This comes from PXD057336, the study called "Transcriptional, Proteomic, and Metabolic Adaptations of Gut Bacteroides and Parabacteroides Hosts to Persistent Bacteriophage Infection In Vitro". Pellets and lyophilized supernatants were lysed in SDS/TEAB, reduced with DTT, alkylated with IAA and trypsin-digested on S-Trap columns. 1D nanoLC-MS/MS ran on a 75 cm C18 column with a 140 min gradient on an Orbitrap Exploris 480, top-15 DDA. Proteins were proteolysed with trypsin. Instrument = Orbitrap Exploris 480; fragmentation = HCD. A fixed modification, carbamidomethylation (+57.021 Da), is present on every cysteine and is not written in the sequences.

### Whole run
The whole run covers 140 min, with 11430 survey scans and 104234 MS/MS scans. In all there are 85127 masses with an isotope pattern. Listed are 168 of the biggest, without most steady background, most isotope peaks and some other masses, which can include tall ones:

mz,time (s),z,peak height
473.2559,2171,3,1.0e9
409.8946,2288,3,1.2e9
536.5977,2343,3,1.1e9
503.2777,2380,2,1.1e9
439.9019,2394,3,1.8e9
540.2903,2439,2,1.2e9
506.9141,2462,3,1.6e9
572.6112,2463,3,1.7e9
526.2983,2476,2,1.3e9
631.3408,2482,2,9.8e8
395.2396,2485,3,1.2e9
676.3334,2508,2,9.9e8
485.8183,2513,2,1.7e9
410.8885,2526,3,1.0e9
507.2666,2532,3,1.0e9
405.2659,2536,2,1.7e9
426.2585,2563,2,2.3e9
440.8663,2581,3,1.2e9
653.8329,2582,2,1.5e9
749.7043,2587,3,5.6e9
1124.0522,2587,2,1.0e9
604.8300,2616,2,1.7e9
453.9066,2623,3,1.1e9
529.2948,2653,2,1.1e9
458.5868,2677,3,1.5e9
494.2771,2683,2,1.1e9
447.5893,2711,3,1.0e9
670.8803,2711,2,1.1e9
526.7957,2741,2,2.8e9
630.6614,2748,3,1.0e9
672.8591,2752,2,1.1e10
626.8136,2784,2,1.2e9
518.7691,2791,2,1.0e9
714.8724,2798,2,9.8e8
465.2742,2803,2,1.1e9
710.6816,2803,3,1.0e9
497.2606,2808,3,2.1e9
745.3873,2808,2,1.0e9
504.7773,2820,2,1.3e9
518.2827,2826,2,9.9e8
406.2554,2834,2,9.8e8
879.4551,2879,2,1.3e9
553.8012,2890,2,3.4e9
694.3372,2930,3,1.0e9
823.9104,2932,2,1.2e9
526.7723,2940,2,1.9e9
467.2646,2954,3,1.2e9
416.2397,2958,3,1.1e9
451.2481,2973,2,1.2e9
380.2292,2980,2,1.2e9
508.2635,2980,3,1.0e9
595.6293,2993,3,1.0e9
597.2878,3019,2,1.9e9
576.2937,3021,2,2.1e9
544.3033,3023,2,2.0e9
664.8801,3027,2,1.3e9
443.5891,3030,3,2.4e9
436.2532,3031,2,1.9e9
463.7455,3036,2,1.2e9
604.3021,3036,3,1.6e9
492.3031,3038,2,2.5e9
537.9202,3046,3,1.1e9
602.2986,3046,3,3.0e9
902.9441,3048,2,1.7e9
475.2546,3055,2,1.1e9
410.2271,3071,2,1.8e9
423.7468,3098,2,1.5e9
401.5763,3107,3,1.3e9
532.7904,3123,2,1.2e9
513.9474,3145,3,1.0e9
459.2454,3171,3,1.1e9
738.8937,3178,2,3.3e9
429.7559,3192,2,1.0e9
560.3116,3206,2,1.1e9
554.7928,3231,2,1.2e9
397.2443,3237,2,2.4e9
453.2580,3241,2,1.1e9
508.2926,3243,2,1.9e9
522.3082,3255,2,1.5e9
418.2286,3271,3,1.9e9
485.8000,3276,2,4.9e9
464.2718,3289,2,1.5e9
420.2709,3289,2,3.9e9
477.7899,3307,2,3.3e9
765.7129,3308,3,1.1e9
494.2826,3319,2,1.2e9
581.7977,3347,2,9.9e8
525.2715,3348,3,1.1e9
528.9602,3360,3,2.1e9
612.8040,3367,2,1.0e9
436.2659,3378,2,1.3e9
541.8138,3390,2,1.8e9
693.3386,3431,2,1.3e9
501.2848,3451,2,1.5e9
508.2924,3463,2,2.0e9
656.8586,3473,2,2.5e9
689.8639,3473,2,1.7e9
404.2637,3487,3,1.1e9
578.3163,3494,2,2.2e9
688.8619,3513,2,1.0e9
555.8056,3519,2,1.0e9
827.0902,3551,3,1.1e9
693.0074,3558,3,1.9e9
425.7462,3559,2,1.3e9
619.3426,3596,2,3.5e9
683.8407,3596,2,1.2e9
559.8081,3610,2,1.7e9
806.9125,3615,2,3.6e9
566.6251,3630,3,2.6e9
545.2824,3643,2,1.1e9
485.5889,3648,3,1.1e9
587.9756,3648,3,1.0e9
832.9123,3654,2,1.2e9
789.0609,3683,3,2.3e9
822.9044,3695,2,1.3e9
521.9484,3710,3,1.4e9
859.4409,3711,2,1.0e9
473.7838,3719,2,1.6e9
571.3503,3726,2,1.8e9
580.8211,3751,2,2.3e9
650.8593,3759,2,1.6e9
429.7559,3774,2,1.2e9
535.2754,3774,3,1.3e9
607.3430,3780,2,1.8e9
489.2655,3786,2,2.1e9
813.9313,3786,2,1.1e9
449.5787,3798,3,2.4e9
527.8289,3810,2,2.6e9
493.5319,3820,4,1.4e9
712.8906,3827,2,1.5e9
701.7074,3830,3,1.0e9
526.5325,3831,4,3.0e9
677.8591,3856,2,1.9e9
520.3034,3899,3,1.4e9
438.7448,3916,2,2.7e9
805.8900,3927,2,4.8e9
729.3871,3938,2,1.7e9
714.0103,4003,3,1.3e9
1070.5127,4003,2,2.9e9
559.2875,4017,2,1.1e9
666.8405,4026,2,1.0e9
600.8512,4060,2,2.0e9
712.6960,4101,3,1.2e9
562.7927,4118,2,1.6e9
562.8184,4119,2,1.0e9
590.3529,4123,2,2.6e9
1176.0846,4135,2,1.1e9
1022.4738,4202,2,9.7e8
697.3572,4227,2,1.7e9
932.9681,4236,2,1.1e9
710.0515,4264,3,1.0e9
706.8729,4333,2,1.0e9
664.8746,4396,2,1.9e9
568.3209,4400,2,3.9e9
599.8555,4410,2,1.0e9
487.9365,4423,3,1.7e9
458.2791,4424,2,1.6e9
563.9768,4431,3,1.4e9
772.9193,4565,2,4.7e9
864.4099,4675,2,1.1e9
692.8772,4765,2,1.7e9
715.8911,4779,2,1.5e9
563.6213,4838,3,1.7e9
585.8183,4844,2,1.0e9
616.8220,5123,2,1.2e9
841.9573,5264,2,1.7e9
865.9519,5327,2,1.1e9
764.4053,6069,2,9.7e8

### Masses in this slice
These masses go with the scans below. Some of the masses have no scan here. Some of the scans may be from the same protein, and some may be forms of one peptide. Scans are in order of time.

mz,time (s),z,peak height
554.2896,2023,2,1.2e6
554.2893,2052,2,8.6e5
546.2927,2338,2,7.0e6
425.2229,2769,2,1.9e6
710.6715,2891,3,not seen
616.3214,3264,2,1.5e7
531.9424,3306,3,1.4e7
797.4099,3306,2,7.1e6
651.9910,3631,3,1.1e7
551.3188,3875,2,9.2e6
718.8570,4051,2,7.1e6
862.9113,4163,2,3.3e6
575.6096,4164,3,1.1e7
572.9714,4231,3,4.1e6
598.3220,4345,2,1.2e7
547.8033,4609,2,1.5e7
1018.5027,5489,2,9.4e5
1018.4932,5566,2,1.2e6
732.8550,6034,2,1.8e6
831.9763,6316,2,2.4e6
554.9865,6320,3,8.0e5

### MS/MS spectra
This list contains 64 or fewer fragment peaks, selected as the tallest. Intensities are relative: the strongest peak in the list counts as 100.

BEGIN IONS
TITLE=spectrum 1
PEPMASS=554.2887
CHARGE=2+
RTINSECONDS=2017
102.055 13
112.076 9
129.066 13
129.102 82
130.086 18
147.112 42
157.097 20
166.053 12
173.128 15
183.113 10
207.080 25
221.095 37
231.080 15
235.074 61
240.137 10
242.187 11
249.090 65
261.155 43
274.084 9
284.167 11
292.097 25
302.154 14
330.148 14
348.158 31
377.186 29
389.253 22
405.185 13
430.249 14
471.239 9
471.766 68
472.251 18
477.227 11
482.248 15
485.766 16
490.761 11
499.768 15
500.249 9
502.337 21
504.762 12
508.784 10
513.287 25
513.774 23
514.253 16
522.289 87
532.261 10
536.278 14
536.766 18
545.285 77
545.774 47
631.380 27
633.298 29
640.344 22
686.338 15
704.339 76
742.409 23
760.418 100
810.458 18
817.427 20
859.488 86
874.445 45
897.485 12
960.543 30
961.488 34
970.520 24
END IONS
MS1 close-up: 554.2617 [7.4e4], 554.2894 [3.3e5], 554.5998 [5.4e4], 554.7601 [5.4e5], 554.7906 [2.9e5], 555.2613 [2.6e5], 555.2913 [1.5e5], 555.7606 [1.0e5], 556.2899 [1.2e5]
Putative IDs:
1) M[Oxidation]TVEELKNK, 0.99
Source protein: Multifunctional fusion protein (bioA, A0A415N1S5, Bacteroides intestinalis)
Matched peaks:
  102.055 E immonium
  129.102 y1-H2O
  130.086 y1-NH3
  147.112 y1
  221.095 a2
  231.080 b2-H2O
  242.187 int LK
  249.090 b2
  261.155 y2
  330.148 b3-H2O
  348.158 b3
  389.253 y3
  430.249 y7++
  471.766 y8-H2O++
  472.251 y8-NH3++
  502.337 y4
  522.289 prec-CH4SO++
  545.285 prec-H2O++
  545.774 prec-NH3++
  631.380 y5
  742.409 y6-H2O
  760.418 y6
  859.488 y7
  960.543 y8
Probably mixed in: M[Oxidation]SGIATM[Oxidation]THK (2+, m/z 554.76): b2 235.074, b3 292.097, y5 633.298, y6 704.339, y7 817.427, y8 874.445

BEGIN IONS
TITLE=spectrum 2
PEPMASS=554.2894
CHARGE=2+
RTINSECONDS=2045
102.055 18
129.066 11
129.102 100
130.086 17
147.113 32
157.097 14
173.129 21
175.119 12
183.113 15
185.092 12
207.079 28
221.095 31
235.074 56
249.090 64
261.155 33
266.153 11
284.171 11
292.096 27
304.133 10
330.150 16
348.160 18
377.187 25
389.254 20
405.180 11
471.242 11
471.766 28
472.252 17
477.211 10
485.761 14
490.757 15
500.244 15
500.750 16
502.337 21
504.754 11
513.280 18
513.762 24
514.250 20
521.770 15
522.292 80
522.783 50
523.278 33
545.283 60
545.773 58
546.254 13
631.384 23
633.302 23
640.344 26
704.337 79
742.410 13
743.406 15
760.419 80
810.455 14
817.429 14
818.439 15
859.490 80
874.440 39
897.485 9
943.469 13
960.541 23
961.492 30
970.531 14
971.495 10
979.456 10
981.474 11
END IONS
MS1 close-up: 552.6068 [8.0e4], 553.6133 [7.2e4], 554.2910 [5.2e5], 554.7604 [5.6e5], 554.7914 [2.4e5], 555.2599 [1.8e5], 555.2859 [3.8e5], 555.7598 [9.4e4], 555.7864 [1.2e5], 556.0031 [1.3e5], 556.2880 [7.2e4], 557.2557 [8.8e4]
Same precursor as scan 1 and at about the same time. The peaks in common include that scan's y1, y2, y3, y4, y5, y6, y7 and y8.
Putative IDs:
1) M[Oxidation]TVEELKNK, 0.99
Source protein: Multifunctional fusion protein (bioA, A0A415N1S5, Bacteroides intestinalis)
Matched peaks:
  102.055 E immonium
  129.102 y1-H2O
  130.086 y1-NH3
  147.113 y1
  185.092 b2-CH4SO
  221.095 a2
  249.090 b2
  261.155 y2
  330.150 b3-H2O
  348.160 b3
  389.254 y3
  471.766 y8-H2O++
  472.252 y8-NH3++
  502.337 y4
  522.292 prec-CH4SO++
  545.283 prec-H2O++
  545.773 prec-NH3++
  631.384 y5
  742.410 y6-H2O
  743.406 y6-NH3
  760.419 y6
  859.490 y7
  943.469 b8-H2O
  960.541 y8
Probably mixed in: M[Oxidation]SGIATM[Oxidation]THK (2+, m/z 554.76): b2 235.074, y2 284.171, b3 292.096, b4 405.180, y5 633.302, y6 704.337, y7 817.429

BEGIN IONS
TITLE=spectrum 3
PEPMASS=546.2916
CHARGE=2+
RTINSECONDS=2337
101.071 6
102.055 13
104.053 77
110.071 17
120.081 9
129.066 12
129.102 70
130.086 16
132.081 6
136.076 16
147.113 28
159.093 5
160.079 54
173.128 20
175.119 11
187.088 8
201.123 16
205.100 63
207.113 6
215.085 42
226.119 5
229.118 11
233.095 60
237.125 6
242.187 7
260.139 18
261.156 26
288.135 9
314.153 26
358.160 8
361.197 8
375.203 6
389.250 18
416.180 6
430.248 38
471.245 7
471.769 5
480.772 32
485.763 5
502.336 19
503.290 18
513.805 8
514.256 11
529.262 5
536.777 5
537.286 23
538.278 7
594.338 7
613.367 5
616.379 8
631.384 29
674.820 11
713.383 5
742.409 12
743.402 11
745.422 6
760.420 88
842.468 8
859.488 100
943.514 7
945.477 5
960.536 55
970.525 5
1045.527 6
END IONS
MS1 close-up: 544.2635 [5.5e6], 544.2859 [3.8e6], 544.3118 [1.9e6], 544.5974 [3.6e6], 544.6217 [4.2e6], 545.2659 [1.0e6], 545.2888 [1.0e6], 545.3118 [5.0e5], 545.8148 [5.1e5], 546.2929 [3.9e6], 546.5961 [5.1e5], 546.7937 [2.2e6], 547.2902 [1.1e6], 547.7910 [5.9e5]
Relative to scan 1, this peptide measures about 15.99 Da lighter. Shared peaks include that scan's y2, y3, y4, y5, y6, y7, y7++ and y8. Shifted by that mass: that scan's b2 to 233.095.
Putative IDs:
1) MTVEELKNK, 0.99
Source protein: Multifunctional fusion protein (bioA, A0A415N1S5, Bacteroides intestinalis)
Matched peaks:
  102.055 E immonium
  104.053 M immonium
  129.102 y1-H2O
  130.086 y1-NH3
  147.113 y1
  173.128 int TV-CO
  201.123 int TV
  205.100 a2
  215.085 b2-H2O
  229.118 int VE
  233.095 b2
  242.187 int LK
  261.156 y2
  314.153 b3-H2O
  358.160 int VEE
  389.250 y3
  430.248 y7++
  471.245 int VEEL
  471.769 y8-H2O++
  480.772 y8++
  502.336 y4
  537.286 prec-H2O++
  613.367 y5-H2O
  631.384 y5
  742.409 y6-H2O
  760.420 y6
  842.468 y7-NH3
  859.488 y7
  943.514 y8-NH3
  945.477 b8
  960.536 y8

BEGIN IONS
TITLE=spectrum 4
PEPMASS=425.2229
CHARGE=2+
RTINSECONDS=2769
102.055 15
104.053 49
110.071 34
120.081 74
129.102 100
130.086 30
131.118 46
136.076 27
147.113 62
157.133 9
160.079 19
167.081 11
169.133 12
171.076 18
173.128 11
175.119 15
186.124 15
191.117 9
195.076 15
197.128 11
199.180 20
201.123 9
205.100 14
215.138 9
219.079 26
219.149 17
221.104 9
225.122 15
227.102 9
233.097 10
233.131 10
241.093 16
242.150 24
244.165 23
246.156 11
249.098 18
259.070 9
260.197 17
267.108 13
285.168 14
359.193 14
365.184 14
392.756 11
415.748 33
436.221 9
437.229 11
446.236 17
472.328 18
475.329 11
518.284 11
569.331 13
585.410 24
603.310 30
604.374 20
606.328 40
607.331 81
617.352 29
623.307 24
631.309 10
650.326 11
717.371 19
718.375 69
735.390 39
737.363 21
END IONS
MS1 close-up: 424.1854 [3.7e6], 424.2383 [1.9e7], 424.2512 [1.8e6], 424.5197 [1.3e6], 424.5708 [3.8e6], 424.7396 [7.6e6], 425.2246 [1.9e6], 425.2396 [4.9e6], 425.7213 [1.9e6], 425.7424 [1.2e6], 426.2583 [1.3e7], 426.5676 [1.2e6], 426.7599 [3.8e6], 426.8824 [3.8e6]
Putative IDs:
1) MTVEELK, 0.40
Source protein: Multifunctional fusion protein (bioA, A0A415N1S5, Bacteroides intestinalis), if the peptide is right
Matched peaks:
  102.055 E immonium
  104.053 M immonium
  129.102 y1-H2O
  130.086 y1-NH3
  147.113 y1
  205.100 a2
  233.097 b2
  260.197 y2
  518.284 y4
  617.352 y5

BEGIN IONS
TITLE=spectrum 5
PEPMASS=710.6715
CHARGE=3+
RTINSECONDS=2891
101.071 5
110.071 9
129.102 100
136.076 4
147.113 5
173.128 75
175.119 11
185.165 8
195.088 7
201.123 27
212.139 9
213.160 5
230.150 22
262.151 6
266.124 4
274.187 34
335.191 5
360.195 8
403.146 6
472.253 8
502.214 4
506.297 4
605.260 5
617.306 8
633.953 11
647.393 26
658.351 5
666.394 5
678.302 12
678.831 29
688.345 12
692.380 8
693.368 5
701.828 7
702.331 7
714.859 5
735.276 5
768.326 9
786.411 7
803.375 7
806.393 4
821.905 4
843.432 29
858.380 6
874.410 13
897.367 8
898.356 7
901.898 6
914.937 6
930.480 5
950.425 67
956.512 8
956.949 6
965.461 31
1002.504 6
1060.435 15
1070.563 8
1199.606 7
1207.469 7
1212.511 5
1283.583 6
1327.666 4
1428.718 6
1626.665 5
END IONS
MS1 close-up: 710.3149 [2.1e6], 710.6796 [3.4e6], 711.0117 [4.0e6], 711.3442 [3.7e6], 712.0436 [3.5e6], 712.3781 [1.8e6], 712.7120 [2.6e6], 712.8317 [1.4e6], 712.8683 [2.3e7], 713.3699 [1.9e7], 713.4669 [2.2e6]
Putative IDs:
1) TKPSYEEEYKADAPMDVR selected as M+1, 0.99
Source protein: Alpha-galactosidase (HMPREF2531_05070, A0A139KNK3, Bacteroides intestinalis)
Matched peaks:
  136.076 Y immonium
  175.119 y1
  212.139 b2-H2O
  230.150 b2
  274.187 y2
  617.306 y5
  633.953 y16+++
  688.345 y6
  803.375 y7
  858.380 y14++
  874.410 y8
  901.898 y15++
  950.425 y16++
  1002.504 y9

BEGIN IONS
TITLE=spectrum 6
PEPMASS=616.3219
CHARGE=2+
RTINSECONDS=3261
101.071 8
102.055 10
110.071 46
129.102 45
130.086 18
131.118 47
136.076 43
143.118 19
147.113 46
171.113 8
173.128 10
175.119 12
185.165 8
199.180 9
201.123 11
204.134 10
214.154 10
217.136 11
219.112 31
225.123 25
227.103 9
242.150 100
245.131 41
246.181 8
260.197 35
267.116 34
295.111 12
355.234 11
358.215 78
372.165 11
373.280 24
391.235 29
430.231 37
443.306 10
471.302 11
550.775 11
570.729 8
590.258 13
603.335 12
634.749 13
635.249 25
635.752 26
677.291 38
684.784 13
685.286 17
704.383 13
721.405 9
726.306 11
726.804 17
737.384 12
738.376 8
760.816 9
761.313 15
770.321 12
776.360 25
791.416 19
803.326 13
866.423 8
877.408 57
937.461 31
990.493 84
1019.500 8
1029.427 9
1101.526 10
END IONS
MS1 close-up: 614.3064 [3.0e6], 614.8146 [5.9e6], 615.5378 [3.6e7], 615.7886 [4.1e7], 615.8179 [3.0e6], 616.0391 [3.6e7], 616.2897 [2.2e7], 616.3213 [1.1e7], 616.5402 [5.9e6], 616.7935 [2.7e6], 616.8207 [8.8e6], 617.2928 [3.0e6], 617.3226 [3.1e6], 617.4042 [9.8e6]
Putative IDs:
1) LQLTVSCPEGK, 0.99
Source protein: Alpha-galactosidase (HMPREF2531_05070, A0A139KNK3, Bacteroides intestinalis)
Matched peaks:
  101.071 Q immonium
  102.055 E immonium
  129.102 y1-H2O
  130.086 y1-NH3
  147.113 y1
  204.134 y2
  214.154 a2
  225.123 b2-NH3
  242.150 b2
  355.234 b3
  430.231 y4
  550.775 y10-H2O++
  590.258 y5
  677.291 y6
  776.360 y7
  877.408 y8
  990.493 y9
  1101.526 y10-NH3
Probably mixed in: AYHQDNADSHEVTSLSTEDLVK (4+, m/z 615.54): y2 246.181, b3 372.165, y5 603.335, y6 704.383, y7 791.416

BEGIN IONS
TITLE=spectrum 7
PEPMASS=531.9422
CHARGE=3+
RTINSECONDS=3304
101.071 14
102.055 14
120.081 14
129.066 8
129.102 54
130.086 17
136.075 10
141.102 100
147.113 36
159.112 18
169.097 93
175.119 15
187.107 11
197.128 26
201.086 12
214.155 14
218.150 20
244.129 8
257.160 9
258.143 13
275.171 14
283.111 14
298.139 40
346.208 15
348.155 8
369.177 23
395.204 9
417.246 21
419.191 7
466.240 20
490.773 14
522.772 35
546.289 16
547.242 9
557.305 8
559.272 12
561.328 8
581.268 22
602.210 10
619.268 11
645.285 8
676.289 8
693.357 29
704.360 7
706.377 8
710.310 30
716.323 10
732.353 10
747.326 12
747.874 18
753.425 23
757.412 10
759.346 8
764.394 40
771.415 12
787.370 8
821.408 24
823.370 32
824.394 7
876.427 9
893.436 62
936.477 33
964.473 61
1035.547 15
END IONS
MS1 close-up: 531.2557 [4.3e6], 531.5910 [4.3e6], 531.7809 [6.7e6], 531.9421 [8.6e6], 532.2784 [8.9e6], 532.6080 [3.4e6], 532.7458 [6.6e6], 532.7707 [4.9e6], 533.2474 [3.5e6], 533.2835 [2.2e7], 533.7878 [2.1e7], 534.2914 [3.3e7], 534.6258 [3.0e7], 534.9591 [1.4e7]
Putative IDs:
1) VSEDKVLIEDAGYR, 0.99
Source protein: Multifunctional fusion protein (bioA, A0A415N1S5, Bacteroides intestinalis)
Matched peaks:
  102.055 E immonium
  136.075 Y immonium
  159.112 a2
  169.097 b2-H2O
  175.119 y1
  187.107 b2
  298.139 b3-H2O
  395.204 y3
  466.240 y4
  559.272 b5
  581.268 y5
  704.360 y12++
  710.310 y6
  747.874 y13++
  936.477 y8
  1035.547 y9
Probably mixed in: AMREMILAEDAEGR (3+, m/z 531.26): b5 619.268, y6 676.289, b6 732.353, y7 747.326

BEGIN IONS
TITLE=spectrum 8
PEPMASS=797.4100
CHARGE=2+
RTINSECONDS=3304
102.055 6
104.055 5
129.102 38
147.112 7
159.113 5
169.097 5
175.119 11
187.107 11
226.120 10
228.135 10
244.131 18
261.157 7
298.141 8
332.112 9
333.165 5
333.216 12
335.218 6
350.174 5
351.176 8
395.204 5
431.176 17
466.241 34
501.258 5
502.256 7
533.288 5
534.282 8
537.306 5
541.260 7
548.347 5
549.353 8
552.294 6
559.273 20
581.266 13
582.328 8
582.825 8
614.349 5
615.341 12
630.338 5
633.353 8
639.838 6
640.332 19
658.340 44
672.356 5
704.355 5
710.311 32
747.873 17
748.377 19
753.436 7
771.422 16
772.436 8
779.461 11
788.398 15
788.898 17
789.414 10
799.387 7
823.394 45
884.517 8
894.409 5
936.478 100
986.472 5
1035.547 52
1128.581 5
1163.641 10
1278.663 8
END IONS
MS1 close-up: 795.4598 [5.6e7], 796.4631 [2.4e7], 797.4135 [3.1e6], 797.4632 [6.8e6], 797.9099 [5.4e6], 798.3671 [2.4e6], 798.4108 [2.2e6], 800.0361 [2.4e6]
Same neutral mass as scan 7, in a different charge state and at about the same time. Shared peaks include that scan's y3, y4, y5, y6, y8, y9, y12++ and y13++.
Putative IDs:
1) VSEDKVLIEDAGYR, 0.99
Source protein: Multifunctional fusion protein (bioA, A0A415N1S5, Bacteroides intestinalis)
Matched peaks:
  102.055 E immonium
  159.113 a2
  169.097 b2-H2O
  175.119 y1
  187.107 b2
  244.131 int DK
  298.141 b3-H2O
  395.204 y3
  431.176 b4
  466.241 y4
  541.260 b5-H2O
  559.273 b5
  581.266 y5
  582.328 y10++
  582.825 y10++ 13C
  639.838 y11++
  640.332 b6-H2O
  658.340 b6
  704.355 y12++
  710.311 y6
  747.873 y13++
  748.377 y13++ 13C
  771.422 b7
  788.398 prec-H2O++
  788.898 prec-NH3++
  823.394 y7
  884.517 b8
  936.478 y8
  1035.547 y9
  1128.581 b10
  1163.641 y10
  1278.663 y11

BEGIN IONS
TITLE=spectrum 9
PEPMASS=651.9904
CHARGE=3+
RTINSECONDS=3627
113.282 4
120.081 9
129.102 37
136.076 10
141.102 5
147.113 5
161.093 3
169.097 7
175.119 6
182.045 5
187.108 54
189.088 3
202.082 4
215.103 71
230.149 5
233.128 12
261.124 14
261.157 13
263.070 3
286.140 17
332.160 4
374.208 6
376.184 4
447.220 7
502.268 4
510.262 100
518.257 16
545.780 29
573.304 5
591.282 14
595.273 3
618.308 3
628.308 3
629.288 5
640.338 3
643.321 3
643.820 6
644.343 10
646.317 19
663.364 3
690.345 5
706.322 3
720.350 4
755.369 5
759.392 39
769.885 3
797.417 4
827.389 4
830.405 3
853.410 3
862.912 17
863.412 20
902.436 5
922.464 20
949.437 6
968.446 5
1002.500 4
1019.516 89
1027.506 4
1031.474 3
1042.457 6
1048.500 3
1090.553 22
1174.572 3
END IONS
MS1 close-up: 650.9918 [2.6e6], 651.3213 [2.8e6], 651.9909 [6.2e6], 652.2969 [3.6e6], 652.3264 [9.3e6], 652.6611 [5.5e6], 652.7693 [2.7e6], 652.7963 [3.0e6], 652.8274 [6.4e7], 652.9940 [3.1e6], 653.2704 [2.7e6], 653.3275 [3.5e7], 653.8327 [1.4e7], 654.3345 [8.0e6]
Putative IDs:
1) TKADVYDLVDKEECLR, 0.90
Source protein: Multifunctional fusion protein (bioA, A0A415N1S5, Bacteroides intestinalis)
Matched peaks:
  136.076 Y immonium
  175.119 y1
  230.149 b2
  618.308 y15+++
  646.317 prec-NH3+++
  706.322 y5
  720.350 y11++
  769.885 y12++
  827.389 y13++
  862.912 y14++
  863.412 y14++ 13C
  949.437 y7
  1031.474 y8-NH3
  1048.500 y8
Probably mixed in: DVAPYLQAADNK (2+, m/z 652.83): y1 147.113, b2 215.103, y2 261.157, b3 286.140, y3 376.184, y4 447.220, y5 518.257, y8 922.464, y9 1019.516, y10 1090.553

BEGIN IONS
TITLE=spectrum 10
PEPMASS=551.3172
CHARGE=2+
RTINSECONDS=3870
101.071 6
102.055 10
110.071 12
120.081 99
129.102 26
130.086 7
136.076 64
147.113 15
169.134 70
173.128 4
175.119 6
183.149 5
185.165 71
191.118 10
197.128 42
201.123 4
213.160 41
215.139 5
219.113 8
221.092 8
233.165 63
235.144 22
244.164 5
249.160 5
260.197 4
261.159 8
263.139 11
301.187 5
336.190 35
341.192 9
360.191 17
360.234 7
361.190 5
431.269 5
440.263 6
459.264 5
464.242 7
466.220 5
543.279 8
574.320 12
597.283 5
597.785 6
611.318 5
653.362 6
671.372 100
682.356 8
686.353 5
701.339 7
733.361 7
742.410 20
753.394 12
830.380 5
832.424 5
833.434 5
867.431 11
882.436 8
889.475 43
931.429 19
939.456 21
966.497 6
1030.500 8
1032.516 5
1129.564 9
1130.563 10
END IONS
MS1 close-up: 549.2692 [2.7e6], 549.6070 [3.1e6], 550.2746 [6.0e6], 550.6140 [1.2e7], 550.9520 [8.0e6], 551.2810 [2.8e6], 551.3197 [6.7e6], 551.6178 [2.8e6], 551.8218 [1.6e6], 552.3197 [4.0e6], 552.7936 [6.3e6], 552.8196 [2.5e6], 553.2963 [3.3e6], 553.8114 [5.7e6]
Putative IDs:
1) LVFAPPSSVGK, 0.99
Source protein: Dipeptidyl-peptidase (BILFYP9_03953, A0A6N2WYQ6, Bacteroides intestinalis)
Matched peaks:
  120.081 F immonium
  129.102 y1-H2O
  130.086 y1-NH3
  147.113 y1
  185.165 a2
  191.118 int FA-CO
  213.160 b2
  219.113 int FA
  336.190 y7++
  431.269 b4
  574.320 y6
  653.362 y7-H2O
  671.372 y7
  742.410 y8
  889.475 y9
Probably mixed in: FIPVYVTENM[Oxidation]VGHK (3+, m/z 550.62): b2 261.159, y3 341.192, y4 440.263, y6 701.339, y7 830.380, y8 931.429, y9 1030.500

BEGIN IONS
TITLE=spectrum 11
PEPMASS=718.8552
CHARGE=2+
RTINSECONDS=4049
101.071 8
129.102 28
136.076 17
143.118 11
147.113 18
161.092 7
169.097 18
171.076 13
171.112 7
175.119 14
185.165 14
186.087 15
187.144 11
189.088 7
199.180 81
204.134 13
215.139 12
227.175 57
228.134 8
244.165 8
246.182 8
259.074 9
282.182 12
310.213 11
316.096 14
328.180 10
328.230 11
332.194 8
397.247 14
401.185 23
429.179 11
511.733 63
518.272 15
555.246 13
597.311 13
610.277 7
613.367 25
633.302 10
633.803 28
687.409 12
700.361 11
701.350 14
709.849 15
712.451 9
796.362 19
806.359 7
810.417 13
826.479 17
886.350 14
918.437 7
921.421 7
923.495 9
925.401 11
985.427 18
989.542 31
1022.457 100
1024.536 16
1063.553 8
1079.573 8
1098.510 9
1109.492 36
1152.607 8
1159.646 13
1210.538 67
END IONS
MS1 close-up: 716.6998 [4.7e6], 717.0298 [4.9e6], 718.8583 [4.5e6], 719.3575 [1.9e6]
Putative IDs:
1) LLTSPEYDWQGK, 0.99
Source protein: Multifunctional fusion protein (bioA, A0A415N1S5, Bacteroides intestinalis)
Matched peaks:
  101.071 Q immonium
  129.102 y1-H2O
  136.076 Y immonium
  147.113 y1
  161.092 int TS-CO
  171.076 int TS-H2O
  186.087 int QG
  187.144 int LT-CO
  189.088 int TS
  199.180 a2
  204.134 y2
  215.139 int LT
  227.175 b2
  310.213 b3-H2O
  332.194 y3
  397.247 b4-H2O
  511.733 y8++
  518.272 y4
  555.246 y9++
  633.302 y5
  709.849 prec-H2O++
  796.362 y6
  925.401 y7
  1022.457 y8
  1109.492 y9
  1210.538 y10

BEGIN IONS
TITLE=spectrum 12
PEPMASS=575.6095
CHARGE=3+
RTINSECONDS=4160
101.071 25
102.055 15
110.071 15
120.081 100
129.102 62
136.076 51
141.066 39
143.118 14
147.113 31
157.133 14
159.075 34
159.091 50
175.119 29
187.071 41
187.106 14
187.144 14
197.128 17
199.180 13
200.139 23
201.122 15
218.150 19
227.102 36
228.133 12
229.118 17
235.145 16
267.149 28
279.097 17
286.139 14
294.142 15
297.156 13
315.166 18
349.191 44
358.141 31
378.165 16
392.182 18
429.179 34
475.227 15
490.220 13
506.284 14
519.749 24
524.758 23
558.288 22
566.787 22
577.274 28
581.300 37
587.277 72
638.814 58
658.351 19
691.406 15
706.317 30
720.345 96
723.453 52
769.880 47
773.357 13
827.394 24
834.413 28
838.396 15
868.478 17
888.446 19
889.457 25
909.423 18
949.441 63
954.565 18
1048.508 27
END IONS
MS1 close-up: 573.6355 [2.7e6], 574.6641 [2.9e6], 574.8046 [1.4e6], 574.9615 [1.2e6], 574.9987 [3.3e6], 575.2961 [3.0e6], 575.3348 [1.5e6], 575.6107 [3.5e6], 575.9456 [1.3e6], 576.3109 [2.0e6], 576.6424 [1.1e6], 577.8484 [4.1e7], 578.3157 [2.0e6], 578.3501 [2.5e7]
Against scan 9, this peptide measures about 229.14 Da lighter. Shared peaks include that scan's y1, y5, y7, y8, y11++, y12++ and y13++.
Putative IDs:
1) ADVYDLVDKEECLR, 0.99
Source protein: Multifunctional fusion protein (bioA, A0A415N1S5, Bacteroides intestinalis)
Matched peaks:
  102.055 E immonium
  136.076 Y immonium
  159.075 a2
  175.119 y1
  187.071 b2
  286.139 b3
  378.165 int DVY
  392.182 int YDL
  475.227 y7++
  524.758 y8++
  577.274 y4
  581.300 y9++
  638.814 y10++
  706.317 y5
  720.345 y11++
  769.880 y12++
  827.394 y13++
  834.413 y6
  949.441 y7
  1048.508 y8

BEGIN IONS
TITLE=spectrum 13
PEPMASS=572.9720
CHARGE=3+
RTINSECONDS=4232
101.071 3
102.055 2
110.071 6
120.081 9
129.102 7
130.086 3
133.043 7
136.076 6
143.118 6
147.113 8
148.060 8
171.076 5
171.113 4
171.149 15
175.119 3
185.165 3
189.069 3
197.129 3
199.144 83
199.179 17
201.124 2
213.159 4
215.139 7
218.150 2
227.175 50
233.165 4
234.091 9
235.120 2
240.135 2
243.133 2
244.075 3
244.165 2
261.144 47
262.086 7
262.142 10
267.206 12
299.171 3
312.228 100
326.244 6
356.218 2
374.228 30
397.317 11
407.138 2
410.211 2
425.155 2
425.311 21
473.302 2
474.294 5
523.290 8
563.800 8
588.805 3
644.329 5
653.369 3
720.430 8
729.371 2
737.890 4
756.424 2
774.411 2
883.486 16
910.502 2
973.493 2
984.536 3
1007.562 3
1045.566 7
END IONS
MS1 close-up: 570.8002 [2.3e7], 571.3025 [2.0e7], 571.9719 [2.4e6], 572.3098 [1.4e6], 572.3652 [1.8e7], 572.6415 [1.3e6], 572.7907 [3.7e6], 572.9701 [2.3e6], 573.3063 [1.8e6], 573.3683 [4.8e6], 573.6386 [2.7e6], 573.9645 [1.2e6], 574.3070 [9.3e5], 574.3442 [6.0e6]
Putative IDs:
1) ELGLQMPADKLYNPK, 0.90
Source protein: Dipeptidyl-peptidase (BILFYP9_03953, A0A6N2WYQ6, Bacteroides intestinalis)
Matched peaks:
  101.071 Q immonium
  102.055 a1
  129.102 y1-H2O
  130.086 y1-NH3
  136.076 Y immonium
  147.113 y1
  215.139 a2
  243.133 b2
  244.165 y2
  523.290 y9++
  588.805 y10++
  644.329 y11-NH3++
  729.371 y13-NH3++
  737.890 y13++
  1045.566 y9

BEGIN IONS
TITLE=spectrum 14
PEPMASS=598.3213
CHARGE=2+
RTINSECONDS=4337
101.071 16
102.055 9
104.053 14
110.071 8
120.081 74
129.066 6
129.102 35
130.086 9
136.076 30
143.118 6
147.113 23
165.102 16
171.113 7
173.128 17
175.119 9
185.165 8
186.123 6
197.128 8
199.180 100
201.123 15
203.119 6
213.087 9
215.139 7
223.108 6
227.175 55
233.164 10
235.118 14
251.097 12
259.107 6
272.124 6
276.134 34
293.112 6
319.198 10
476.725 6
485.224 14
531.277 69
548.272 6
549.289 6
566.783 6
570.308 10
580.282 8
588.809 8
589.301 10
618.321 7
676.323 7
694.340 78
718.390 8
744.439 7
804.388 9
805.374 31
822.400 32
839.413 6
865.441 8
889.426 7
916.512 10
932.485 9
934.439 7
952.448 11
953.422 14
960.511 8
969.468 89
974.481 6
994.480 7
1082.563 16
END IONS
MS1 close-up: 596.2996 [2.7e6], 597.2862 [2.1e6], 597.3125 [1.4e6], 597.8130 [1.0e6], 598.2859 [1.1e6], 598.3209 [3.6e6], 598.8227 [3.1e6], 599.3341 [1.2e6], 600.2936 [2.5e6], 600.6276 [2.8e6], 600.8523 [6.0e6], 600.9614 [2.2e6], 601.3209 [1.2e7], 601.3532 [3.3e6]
Putative IDs:
1) LLFQYPDATK, 0.99
Source protein: Alpha-galactosidase (HMPREF2531_05070, A0A139KNK3, Bacteroides intestinalis)
Matched peaks:
  101.071 Q immonium
  120.081 F immonium
  129.102 y1-H2O
  130.086 y1-NH3
  136.076 Y immonium
  147.113 y1
  199.180 a2
  213.087 int PD
  227.175 b2
  276.134 int FQ
  319.198 y3
  476.725 y8-NH3++
  531.277 y5
  676.323 y6-H2O
  694.340 y6
  804.388 y7-H2O
  805.374 y7-NH3
  822.400 y7
  952.448 y8-NH3
  969.468 y8

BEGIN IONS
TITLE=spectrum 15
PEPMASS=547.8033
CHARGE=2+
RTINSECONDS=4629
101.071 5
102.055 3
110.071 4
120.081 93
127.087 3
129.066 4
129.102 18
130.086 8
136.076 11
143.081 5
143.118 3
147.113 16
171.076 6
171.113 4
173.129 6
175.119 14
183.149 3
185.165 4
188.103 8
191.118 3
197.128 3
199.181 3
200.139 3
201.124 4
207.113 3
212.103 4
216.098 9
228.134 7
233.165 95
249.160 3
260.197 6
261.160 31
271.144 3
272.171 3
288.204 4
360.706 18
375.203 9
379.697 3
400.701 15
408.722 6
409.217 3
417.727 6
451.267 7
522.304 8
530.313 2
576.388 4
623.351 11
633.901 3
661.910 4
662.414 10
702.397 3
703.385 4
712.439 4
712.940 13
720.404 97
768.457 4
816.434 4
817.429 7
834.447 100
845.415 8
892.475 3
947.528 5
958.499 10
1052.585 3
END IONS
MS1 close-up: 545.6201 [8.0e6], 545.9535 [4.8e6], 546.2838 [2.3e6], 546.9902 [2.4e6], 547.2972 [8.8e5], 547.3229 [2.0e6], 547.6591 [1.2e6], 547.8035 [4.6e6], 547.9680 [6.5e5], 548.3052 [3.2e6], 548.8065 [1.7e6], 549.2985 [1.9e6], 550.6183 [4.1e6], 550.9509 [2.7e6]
Putative IDs:
1) FINPTAYLR, 0.99
Source protein: Multifunctional fusion protein (bioA, A0A415N1S5, Bacteroides intestinalis)
Matched peaks:
  120.081 F immonium
  136.076 Y immonium
  175.119 y1
  200.139 int IN-CO
  212.103 int NP
  228.134 int IN
  233.165 a2
  261.160 b2
  288.204 y2
  360.706 y6++
  375.203 b3
  408.722 y7-H2O++
  409.217 y7-NH3++
  417.727 y7++
  451.267 y3
  522.304 y4
  623.351 y5
  702.397 y6-H2O
  703.385 y6-NH3
  720.404 y6
  816.434 y7-H2O
  834.447 y7
  947.528 y8

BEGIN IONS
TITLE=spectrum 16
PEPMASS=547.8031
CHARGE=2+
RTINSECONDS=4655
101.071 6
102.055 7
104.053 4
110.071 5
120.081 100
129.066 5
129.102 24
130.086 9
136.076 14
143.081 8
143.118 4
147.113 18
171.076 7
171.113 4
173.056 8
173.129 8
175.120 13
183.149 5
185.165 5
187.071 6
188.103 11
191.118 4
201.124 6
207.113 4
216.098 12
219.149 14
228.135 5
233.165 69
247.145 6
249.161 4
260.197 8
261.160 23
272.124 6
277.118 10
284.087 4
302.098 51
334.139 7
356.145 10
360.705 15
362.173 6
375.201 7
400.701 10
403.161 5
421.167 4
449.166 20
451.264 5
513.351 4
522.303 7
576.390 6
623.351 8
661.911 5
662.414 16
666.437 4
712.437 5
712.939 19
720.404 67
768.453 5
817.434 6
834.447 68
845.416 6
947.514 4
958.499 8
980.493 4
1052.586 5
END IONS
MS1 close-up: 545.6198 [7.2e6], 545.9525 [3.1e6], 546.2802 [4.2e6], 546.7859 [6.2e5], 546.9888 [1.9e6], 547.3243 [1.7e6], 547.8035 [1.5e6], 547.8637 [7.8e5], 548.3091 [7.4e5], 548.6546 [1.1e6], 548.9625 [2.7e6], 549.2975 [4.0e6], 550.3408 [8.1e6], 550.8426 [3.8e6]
The same precursor as scan 15 and at about the same time. Recurring here: that scan's b3, y1, y3, y4, y5, y6, y6++ and y7.
Putative IDs:
1) FINPTAYLR, 0.99
Source protein: Multifunctional fusion protein (bioA, A0A415N1S5, Bacteroides intestinalis)
Matched peaks:
  120.081 F immonium
  136.076 Y immonium
  175.120 y1
  228.135 int IN
  233.165 a2
  261.160 b2
  360.705 y6++
  375.201 b3
  451.264 y3
  522.303 y4
  623.351 y5
  720.404 y6
  834.447 y7

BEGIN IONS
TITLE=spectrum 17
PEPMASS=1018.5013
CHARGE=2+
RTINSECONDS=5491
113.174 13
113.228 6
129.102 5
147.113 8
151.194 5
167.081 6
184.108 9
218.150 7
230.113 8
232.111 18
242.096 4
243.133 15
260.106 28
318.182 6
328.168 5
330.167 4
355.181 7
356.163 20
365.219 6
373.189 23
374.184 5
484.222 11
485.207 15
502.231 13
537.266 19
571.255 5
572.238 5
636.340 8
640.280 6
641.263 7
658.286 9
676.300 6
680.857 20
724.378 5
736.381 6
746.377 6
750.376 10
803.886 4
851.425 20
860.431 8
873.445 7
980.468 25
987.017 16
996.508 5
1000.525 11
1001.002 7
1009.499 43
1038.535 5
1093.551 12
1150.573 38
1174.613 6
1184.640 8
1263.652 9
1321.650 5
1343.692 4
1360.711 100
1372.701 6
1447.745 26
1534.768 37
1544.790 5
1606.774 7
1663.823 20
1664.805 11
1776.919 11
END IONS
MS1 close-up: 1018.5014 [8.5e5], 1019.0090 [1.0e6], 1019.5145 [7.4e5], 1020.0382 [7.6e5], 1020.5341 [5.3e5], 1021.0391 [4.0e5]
Putative IDs:
1) QMLESSPLGLETNVGDFAK, 0.99
Source protein: Alpha-galactosidase (HMPREF2531_05070, A0A139KNK3, Bacteroides intestinalis)
Matched peaks:
  129.102 y1-H2O
  147.113 y1
  218.150 y2
  232.111 a2
  242.096 b2-H2O
  243.133 int LE
  260.106 b2
  330.167 int LES
  355.181 b3-H2O
  356.163 b3-NH3
  365.219 y3
  373.189 b3
  484.222 b4-H2O
  485.207 b4-NH3
  502.231 b4
  537.266 y5
  571.255 b5-H2O
  572.238 b5-NH3
  636.340 y6
  658.286 b6-H2O
  676.300 b6
  680.857 y13++
  724.378 y14++
  750.376 y7
  851.425 y8
  980.468 y9
  1009.499 prec-H2O++
  1038.535 b10-H2O
  1093.551 y10
  1150.573 y11
  1263.652 y12
  1343.692 y13-NH3
  1360.711 y13
  1447.745 y14
  1534.768 y15
  1663.823 y16
  1776.919 y17
Probably mixed in: FGILDGLM[Oxidation]TTVHSTTATQK (2+, m/z 1019.02): b3 318.182, y7 736.381, y8 873.445, y11 1174.613, y15 1606.774

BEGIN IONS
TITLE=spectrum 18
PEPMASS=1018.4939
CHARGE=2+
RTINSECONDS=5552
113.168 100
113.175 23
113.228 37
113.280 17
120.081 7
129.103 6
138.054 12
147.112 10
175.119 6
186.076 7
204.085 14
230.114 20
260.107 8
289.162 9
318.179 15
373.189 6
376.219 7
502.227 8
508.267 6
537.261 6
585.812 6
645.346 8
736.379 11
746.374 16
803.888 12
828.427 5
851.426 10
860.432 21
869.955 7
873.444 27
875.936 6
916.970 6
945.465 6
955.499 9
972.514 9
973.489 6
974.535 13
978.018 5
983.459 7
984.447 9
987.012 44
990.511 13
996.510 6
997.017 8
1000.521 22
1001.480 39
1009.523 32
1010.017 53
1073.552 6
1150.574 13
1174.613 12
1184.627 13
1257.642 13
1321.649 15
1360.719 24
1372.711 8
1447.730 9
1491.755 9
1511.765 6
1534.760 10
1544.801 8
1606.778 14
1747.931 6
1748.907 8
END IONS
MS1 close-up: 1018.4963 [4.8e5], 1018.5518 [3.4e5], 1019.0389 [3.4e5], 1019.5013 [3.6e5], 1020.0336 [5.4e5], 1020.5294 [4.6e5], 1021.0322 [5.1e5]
Same precursor as scan 17. Recurring here: that scan's b4, y1, y5, y8, y11, y13, y14 and y15.
Putative IDs:
1) QMLESSPLGLETNVGDFAK, 0.90
Source protein: Alpha-galactosidase (HMPREF2531_05070, A0A139KNK3, Bacteroides intestinalis)
Matched peaks:
  120.081 F immonium
  129.103 y1-H2O
  147.112 y1
  260.107 b2
  373.189 b3
  502.227 b4
  537.261 y5
  851.426 y8
  945.465 y18-H2O++
  1150.574 y11
  1360.719 y13
  1447.730 y14
  1534.760 y15
Probably mixed in: FGILDGLM[Oxidation]TTVHSTTATQK (2+, m/z 1019.02): b3 318.179, y3 376.219, y7 736.379, y8 873.444, y10 1073.552

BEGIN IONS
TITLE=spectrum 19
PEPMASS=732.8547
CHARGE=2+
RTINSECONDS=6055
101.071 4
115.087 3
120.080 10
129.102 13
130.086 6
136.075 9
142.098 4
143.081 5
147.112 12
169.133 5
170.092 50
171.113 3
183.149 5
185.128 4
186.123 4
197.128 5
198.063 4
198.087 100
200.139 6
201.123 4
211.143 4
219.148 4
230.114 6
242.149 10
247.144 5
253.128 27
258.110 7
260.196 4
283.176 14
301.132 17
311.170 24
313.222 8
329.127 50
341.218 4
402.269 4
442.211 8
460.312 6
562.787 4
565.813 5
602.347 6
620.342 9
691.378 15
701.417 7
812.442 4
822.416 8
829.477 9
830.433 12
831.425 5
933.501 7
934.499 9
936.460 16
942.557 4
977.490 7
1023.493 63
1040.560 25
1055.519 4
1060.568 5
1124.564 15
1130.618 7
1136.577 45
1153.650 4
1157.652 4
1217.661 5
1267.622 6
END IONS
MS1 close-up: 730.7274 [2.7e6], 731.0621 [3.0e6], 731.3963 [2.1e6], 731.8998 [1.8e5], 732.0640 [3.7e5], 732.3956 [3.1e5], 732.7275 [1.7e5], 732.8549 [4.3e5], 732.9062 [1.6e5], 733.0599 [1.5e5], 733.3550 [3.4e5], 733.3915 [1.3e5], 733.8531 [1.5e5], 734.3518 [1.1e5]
Putative IDs: none found

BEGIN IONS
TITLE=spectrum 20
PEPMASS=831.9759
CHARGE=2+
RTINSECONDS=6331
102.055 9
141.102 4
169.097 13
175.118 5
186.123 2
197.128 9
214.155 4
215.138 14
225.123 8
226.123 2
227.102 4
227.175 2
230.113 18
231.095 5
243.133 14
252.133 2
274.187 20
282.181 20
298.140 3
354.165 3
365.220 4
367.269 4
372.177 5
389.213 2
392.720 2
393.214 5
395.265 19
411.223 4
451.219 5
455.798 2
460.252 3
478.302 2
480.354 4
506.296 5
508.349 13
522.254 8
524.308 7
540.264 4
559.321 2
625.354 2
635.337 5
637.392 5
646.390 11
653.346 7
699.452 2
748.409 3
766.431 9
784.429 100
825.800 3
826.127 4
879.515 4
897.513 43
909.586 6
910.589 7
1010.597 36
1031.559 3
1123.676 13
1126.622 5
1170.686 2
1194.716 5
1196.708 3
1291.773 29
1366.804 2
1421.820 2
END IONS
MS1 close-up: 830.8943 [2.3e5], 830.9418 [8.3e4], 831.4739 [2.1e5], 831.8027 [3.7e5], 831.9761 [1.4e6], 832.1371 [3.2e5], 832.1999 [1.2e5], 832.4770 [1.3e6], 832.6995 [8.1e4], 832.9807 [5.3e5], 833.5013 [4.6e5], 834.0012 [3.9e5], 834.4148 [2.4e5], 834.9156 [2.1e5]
Putative IDs:
1) ELEPALLLPQVADVR, 0.99
Source protein: Multifunctional fusion protein (bioA, A0A415N1S5, Bacteroides intestinalis)
Matched peaks:
  102.055 a1
  141.102 int PA-CO
  169.097 int PA
  175.118 y1
  215.138 a2
  225.123 b2-H2O
  227.102 int EP
  227.175 int LL
  243.133 b2
  274.187 y2
  282.181 int PAL
  298.140 int EPA
  354.165 b3-H2O
  372.177 b3
  389.213 y3
  392.720 y7++
  395.265 int PALL
  411.223 int LEPA
  451.219 b4-H2O
  460.252 y4
  508.349 int PALLL
  522.254 b5-H2O
  540.264 b5
  559.321 y5
  625.354 a6
  635.337 b6-H2O
  637.392 y12-H2O++
  646.390 y12++
  653.346 b6
  766.431 b7
  784.429 y7
  879.515 b8
  897.513 y8
  1010.597 y9
  1123.676 y10
  1194.716 y11
  1291.773 y12

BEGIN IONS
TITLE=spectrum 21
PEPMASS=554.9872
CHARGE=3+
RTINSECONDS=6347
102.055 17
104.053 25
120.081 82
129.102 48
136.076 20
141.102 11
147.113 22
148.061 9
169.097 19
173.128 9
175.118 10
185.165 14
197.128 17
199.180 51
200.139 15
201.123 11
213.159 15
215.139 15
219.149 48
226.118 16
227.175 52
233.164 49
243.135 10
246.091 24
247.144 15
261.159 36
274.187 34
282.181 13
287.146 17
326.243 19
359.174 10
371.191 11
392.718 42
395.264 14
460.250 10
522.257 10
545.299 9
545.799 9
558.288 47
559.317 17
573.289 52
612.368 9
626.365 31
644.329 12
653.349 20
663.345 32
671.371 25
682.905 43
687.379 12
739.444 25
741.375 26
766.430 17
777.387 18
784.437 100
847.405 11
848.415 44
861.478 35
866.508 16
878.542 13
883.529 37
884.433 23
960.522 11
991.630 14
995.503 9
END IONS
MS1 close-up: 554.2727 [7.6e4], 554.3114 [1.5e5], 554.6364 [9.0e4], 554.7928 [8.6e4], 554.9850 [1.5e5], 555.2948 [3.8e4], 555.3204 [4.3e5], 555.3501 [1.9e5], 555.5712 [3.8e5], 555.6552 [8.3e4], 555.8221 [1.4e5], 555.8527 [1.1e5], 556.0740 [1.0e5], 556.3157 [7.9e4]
Same neutral mass as scan 20, at another charge and at about the same time. Shared peaks include scan 20's b6, b7, y1, y2, y4, y5, y7 and y7++.
Putative IDs:
1) ELEPALLLPQVADVR, 0.99
Source protein: Multifunctional fusion protein (bioA, A0A415N1S5, Bacteroides intestinalis)
Matched peaks:
  102.055 a1
  175.118 y1
  215.139 a2
  243.135 b2
  274.187 y2
  282.181 int PAL
  392.718 y7++
  395.264 int PALL
  460.250 y4
  522.257 b5-H2O
  559.317 y5
  653.349 b6
  687.379 y6
  766.430 b7
  784.437 y7
Probably mixed in: LLVILPEANK (2+, m/z 555.35): y1 147.113, b2 227.175, b3 326.243, y5 558.288, y6 671.371, y8 883.529

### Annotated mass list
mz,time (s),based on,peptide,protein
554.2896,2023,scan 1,M[Oxidation]TVEELKNK,bioA
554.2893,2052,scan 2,M[Oxidation]TVEELKNK,bioA
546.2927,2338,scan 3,MTVEELKNK,bioA
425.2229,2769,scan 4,MTVEELK (only a guess),"bioA, if the peptide is right"
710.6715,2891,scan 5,TKPSYEEEYKADAPMDVR selected as M+1,Alpha-galactosidase (A0A139KNK3)
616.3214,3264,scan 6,LQLTVSCPEGK,Alpha-galactosidase (A0A139KNK3)
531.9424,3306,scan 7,VSEDKVLIEDAGYR,bioA
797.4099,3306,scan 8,VSEDKVLIEDAGYR,bioA
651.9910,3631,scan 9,TKADVYDLVDKEECLR,bioA
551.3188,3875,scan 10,LVFAPPSSVGK,Dipeptidyl-peptidase (A0A6N2WYQ6)
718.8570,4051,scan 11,LLTSPEYDWQGK,bioA
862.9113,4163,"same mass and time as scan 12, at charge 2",ADVYDLVDKEECLR,bioA
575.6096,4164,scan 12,ADVYDLVDKEECLR,bioA
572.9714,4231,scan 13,ELGLQMPADKLYNPK,Dipeptidyl-peptidase (A0A6N2WYQ6)
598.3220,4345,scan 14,LLFQYPDATK,Alpha-galactosidase (A0A139KNK3)
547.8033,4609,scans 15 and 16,FINPTAYLR,bioA
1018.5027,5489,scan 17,QMLESSPLGLETNVGDFAK,Alpha-galactosidase (A0A139KNK3)
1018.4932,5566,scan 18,QMLESSPLGLETNVGDFAK,Alpha-galactosidase (A0A139KNK3)
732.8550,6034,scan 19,unlabelled,-
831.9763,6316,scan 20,ELEPALLLPQVADVR,bioA
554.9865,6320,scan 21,ELEPALLLPQVADVR,bioA

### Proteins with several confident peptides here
- Scans 1, 2, 3, 7, 8, 9, 11, 12, 15, 16, 20 and 21: 7 peptides of Multifunctional fusion protein (bioA, A0A415N1S5, Bacteroides intestinalis). These scans cover residues 1-9, 77-92, 260-268, 305-318, 651-662 and 673-687 of its 752 residues. Scan 4 may belong here too.
- Scans 5, 6, 14, 17 and 18: 4 peptides of Alpha-galactosidase (HMPREF2531_05070, A0A139KNK3, Bacteroides intestinalis). These scans cover residues 45-55, 67-85, 188-205 and 844-853 of its 987 residues.
- Scans 10 and 13: 2 peptides of Dipeptidyl-peptidase (BILFYP9_03953, A0A6N2WYQ6, Bacteroides intestinalis). These scans cover residues 40-54 and 196-206 of its 711 residues.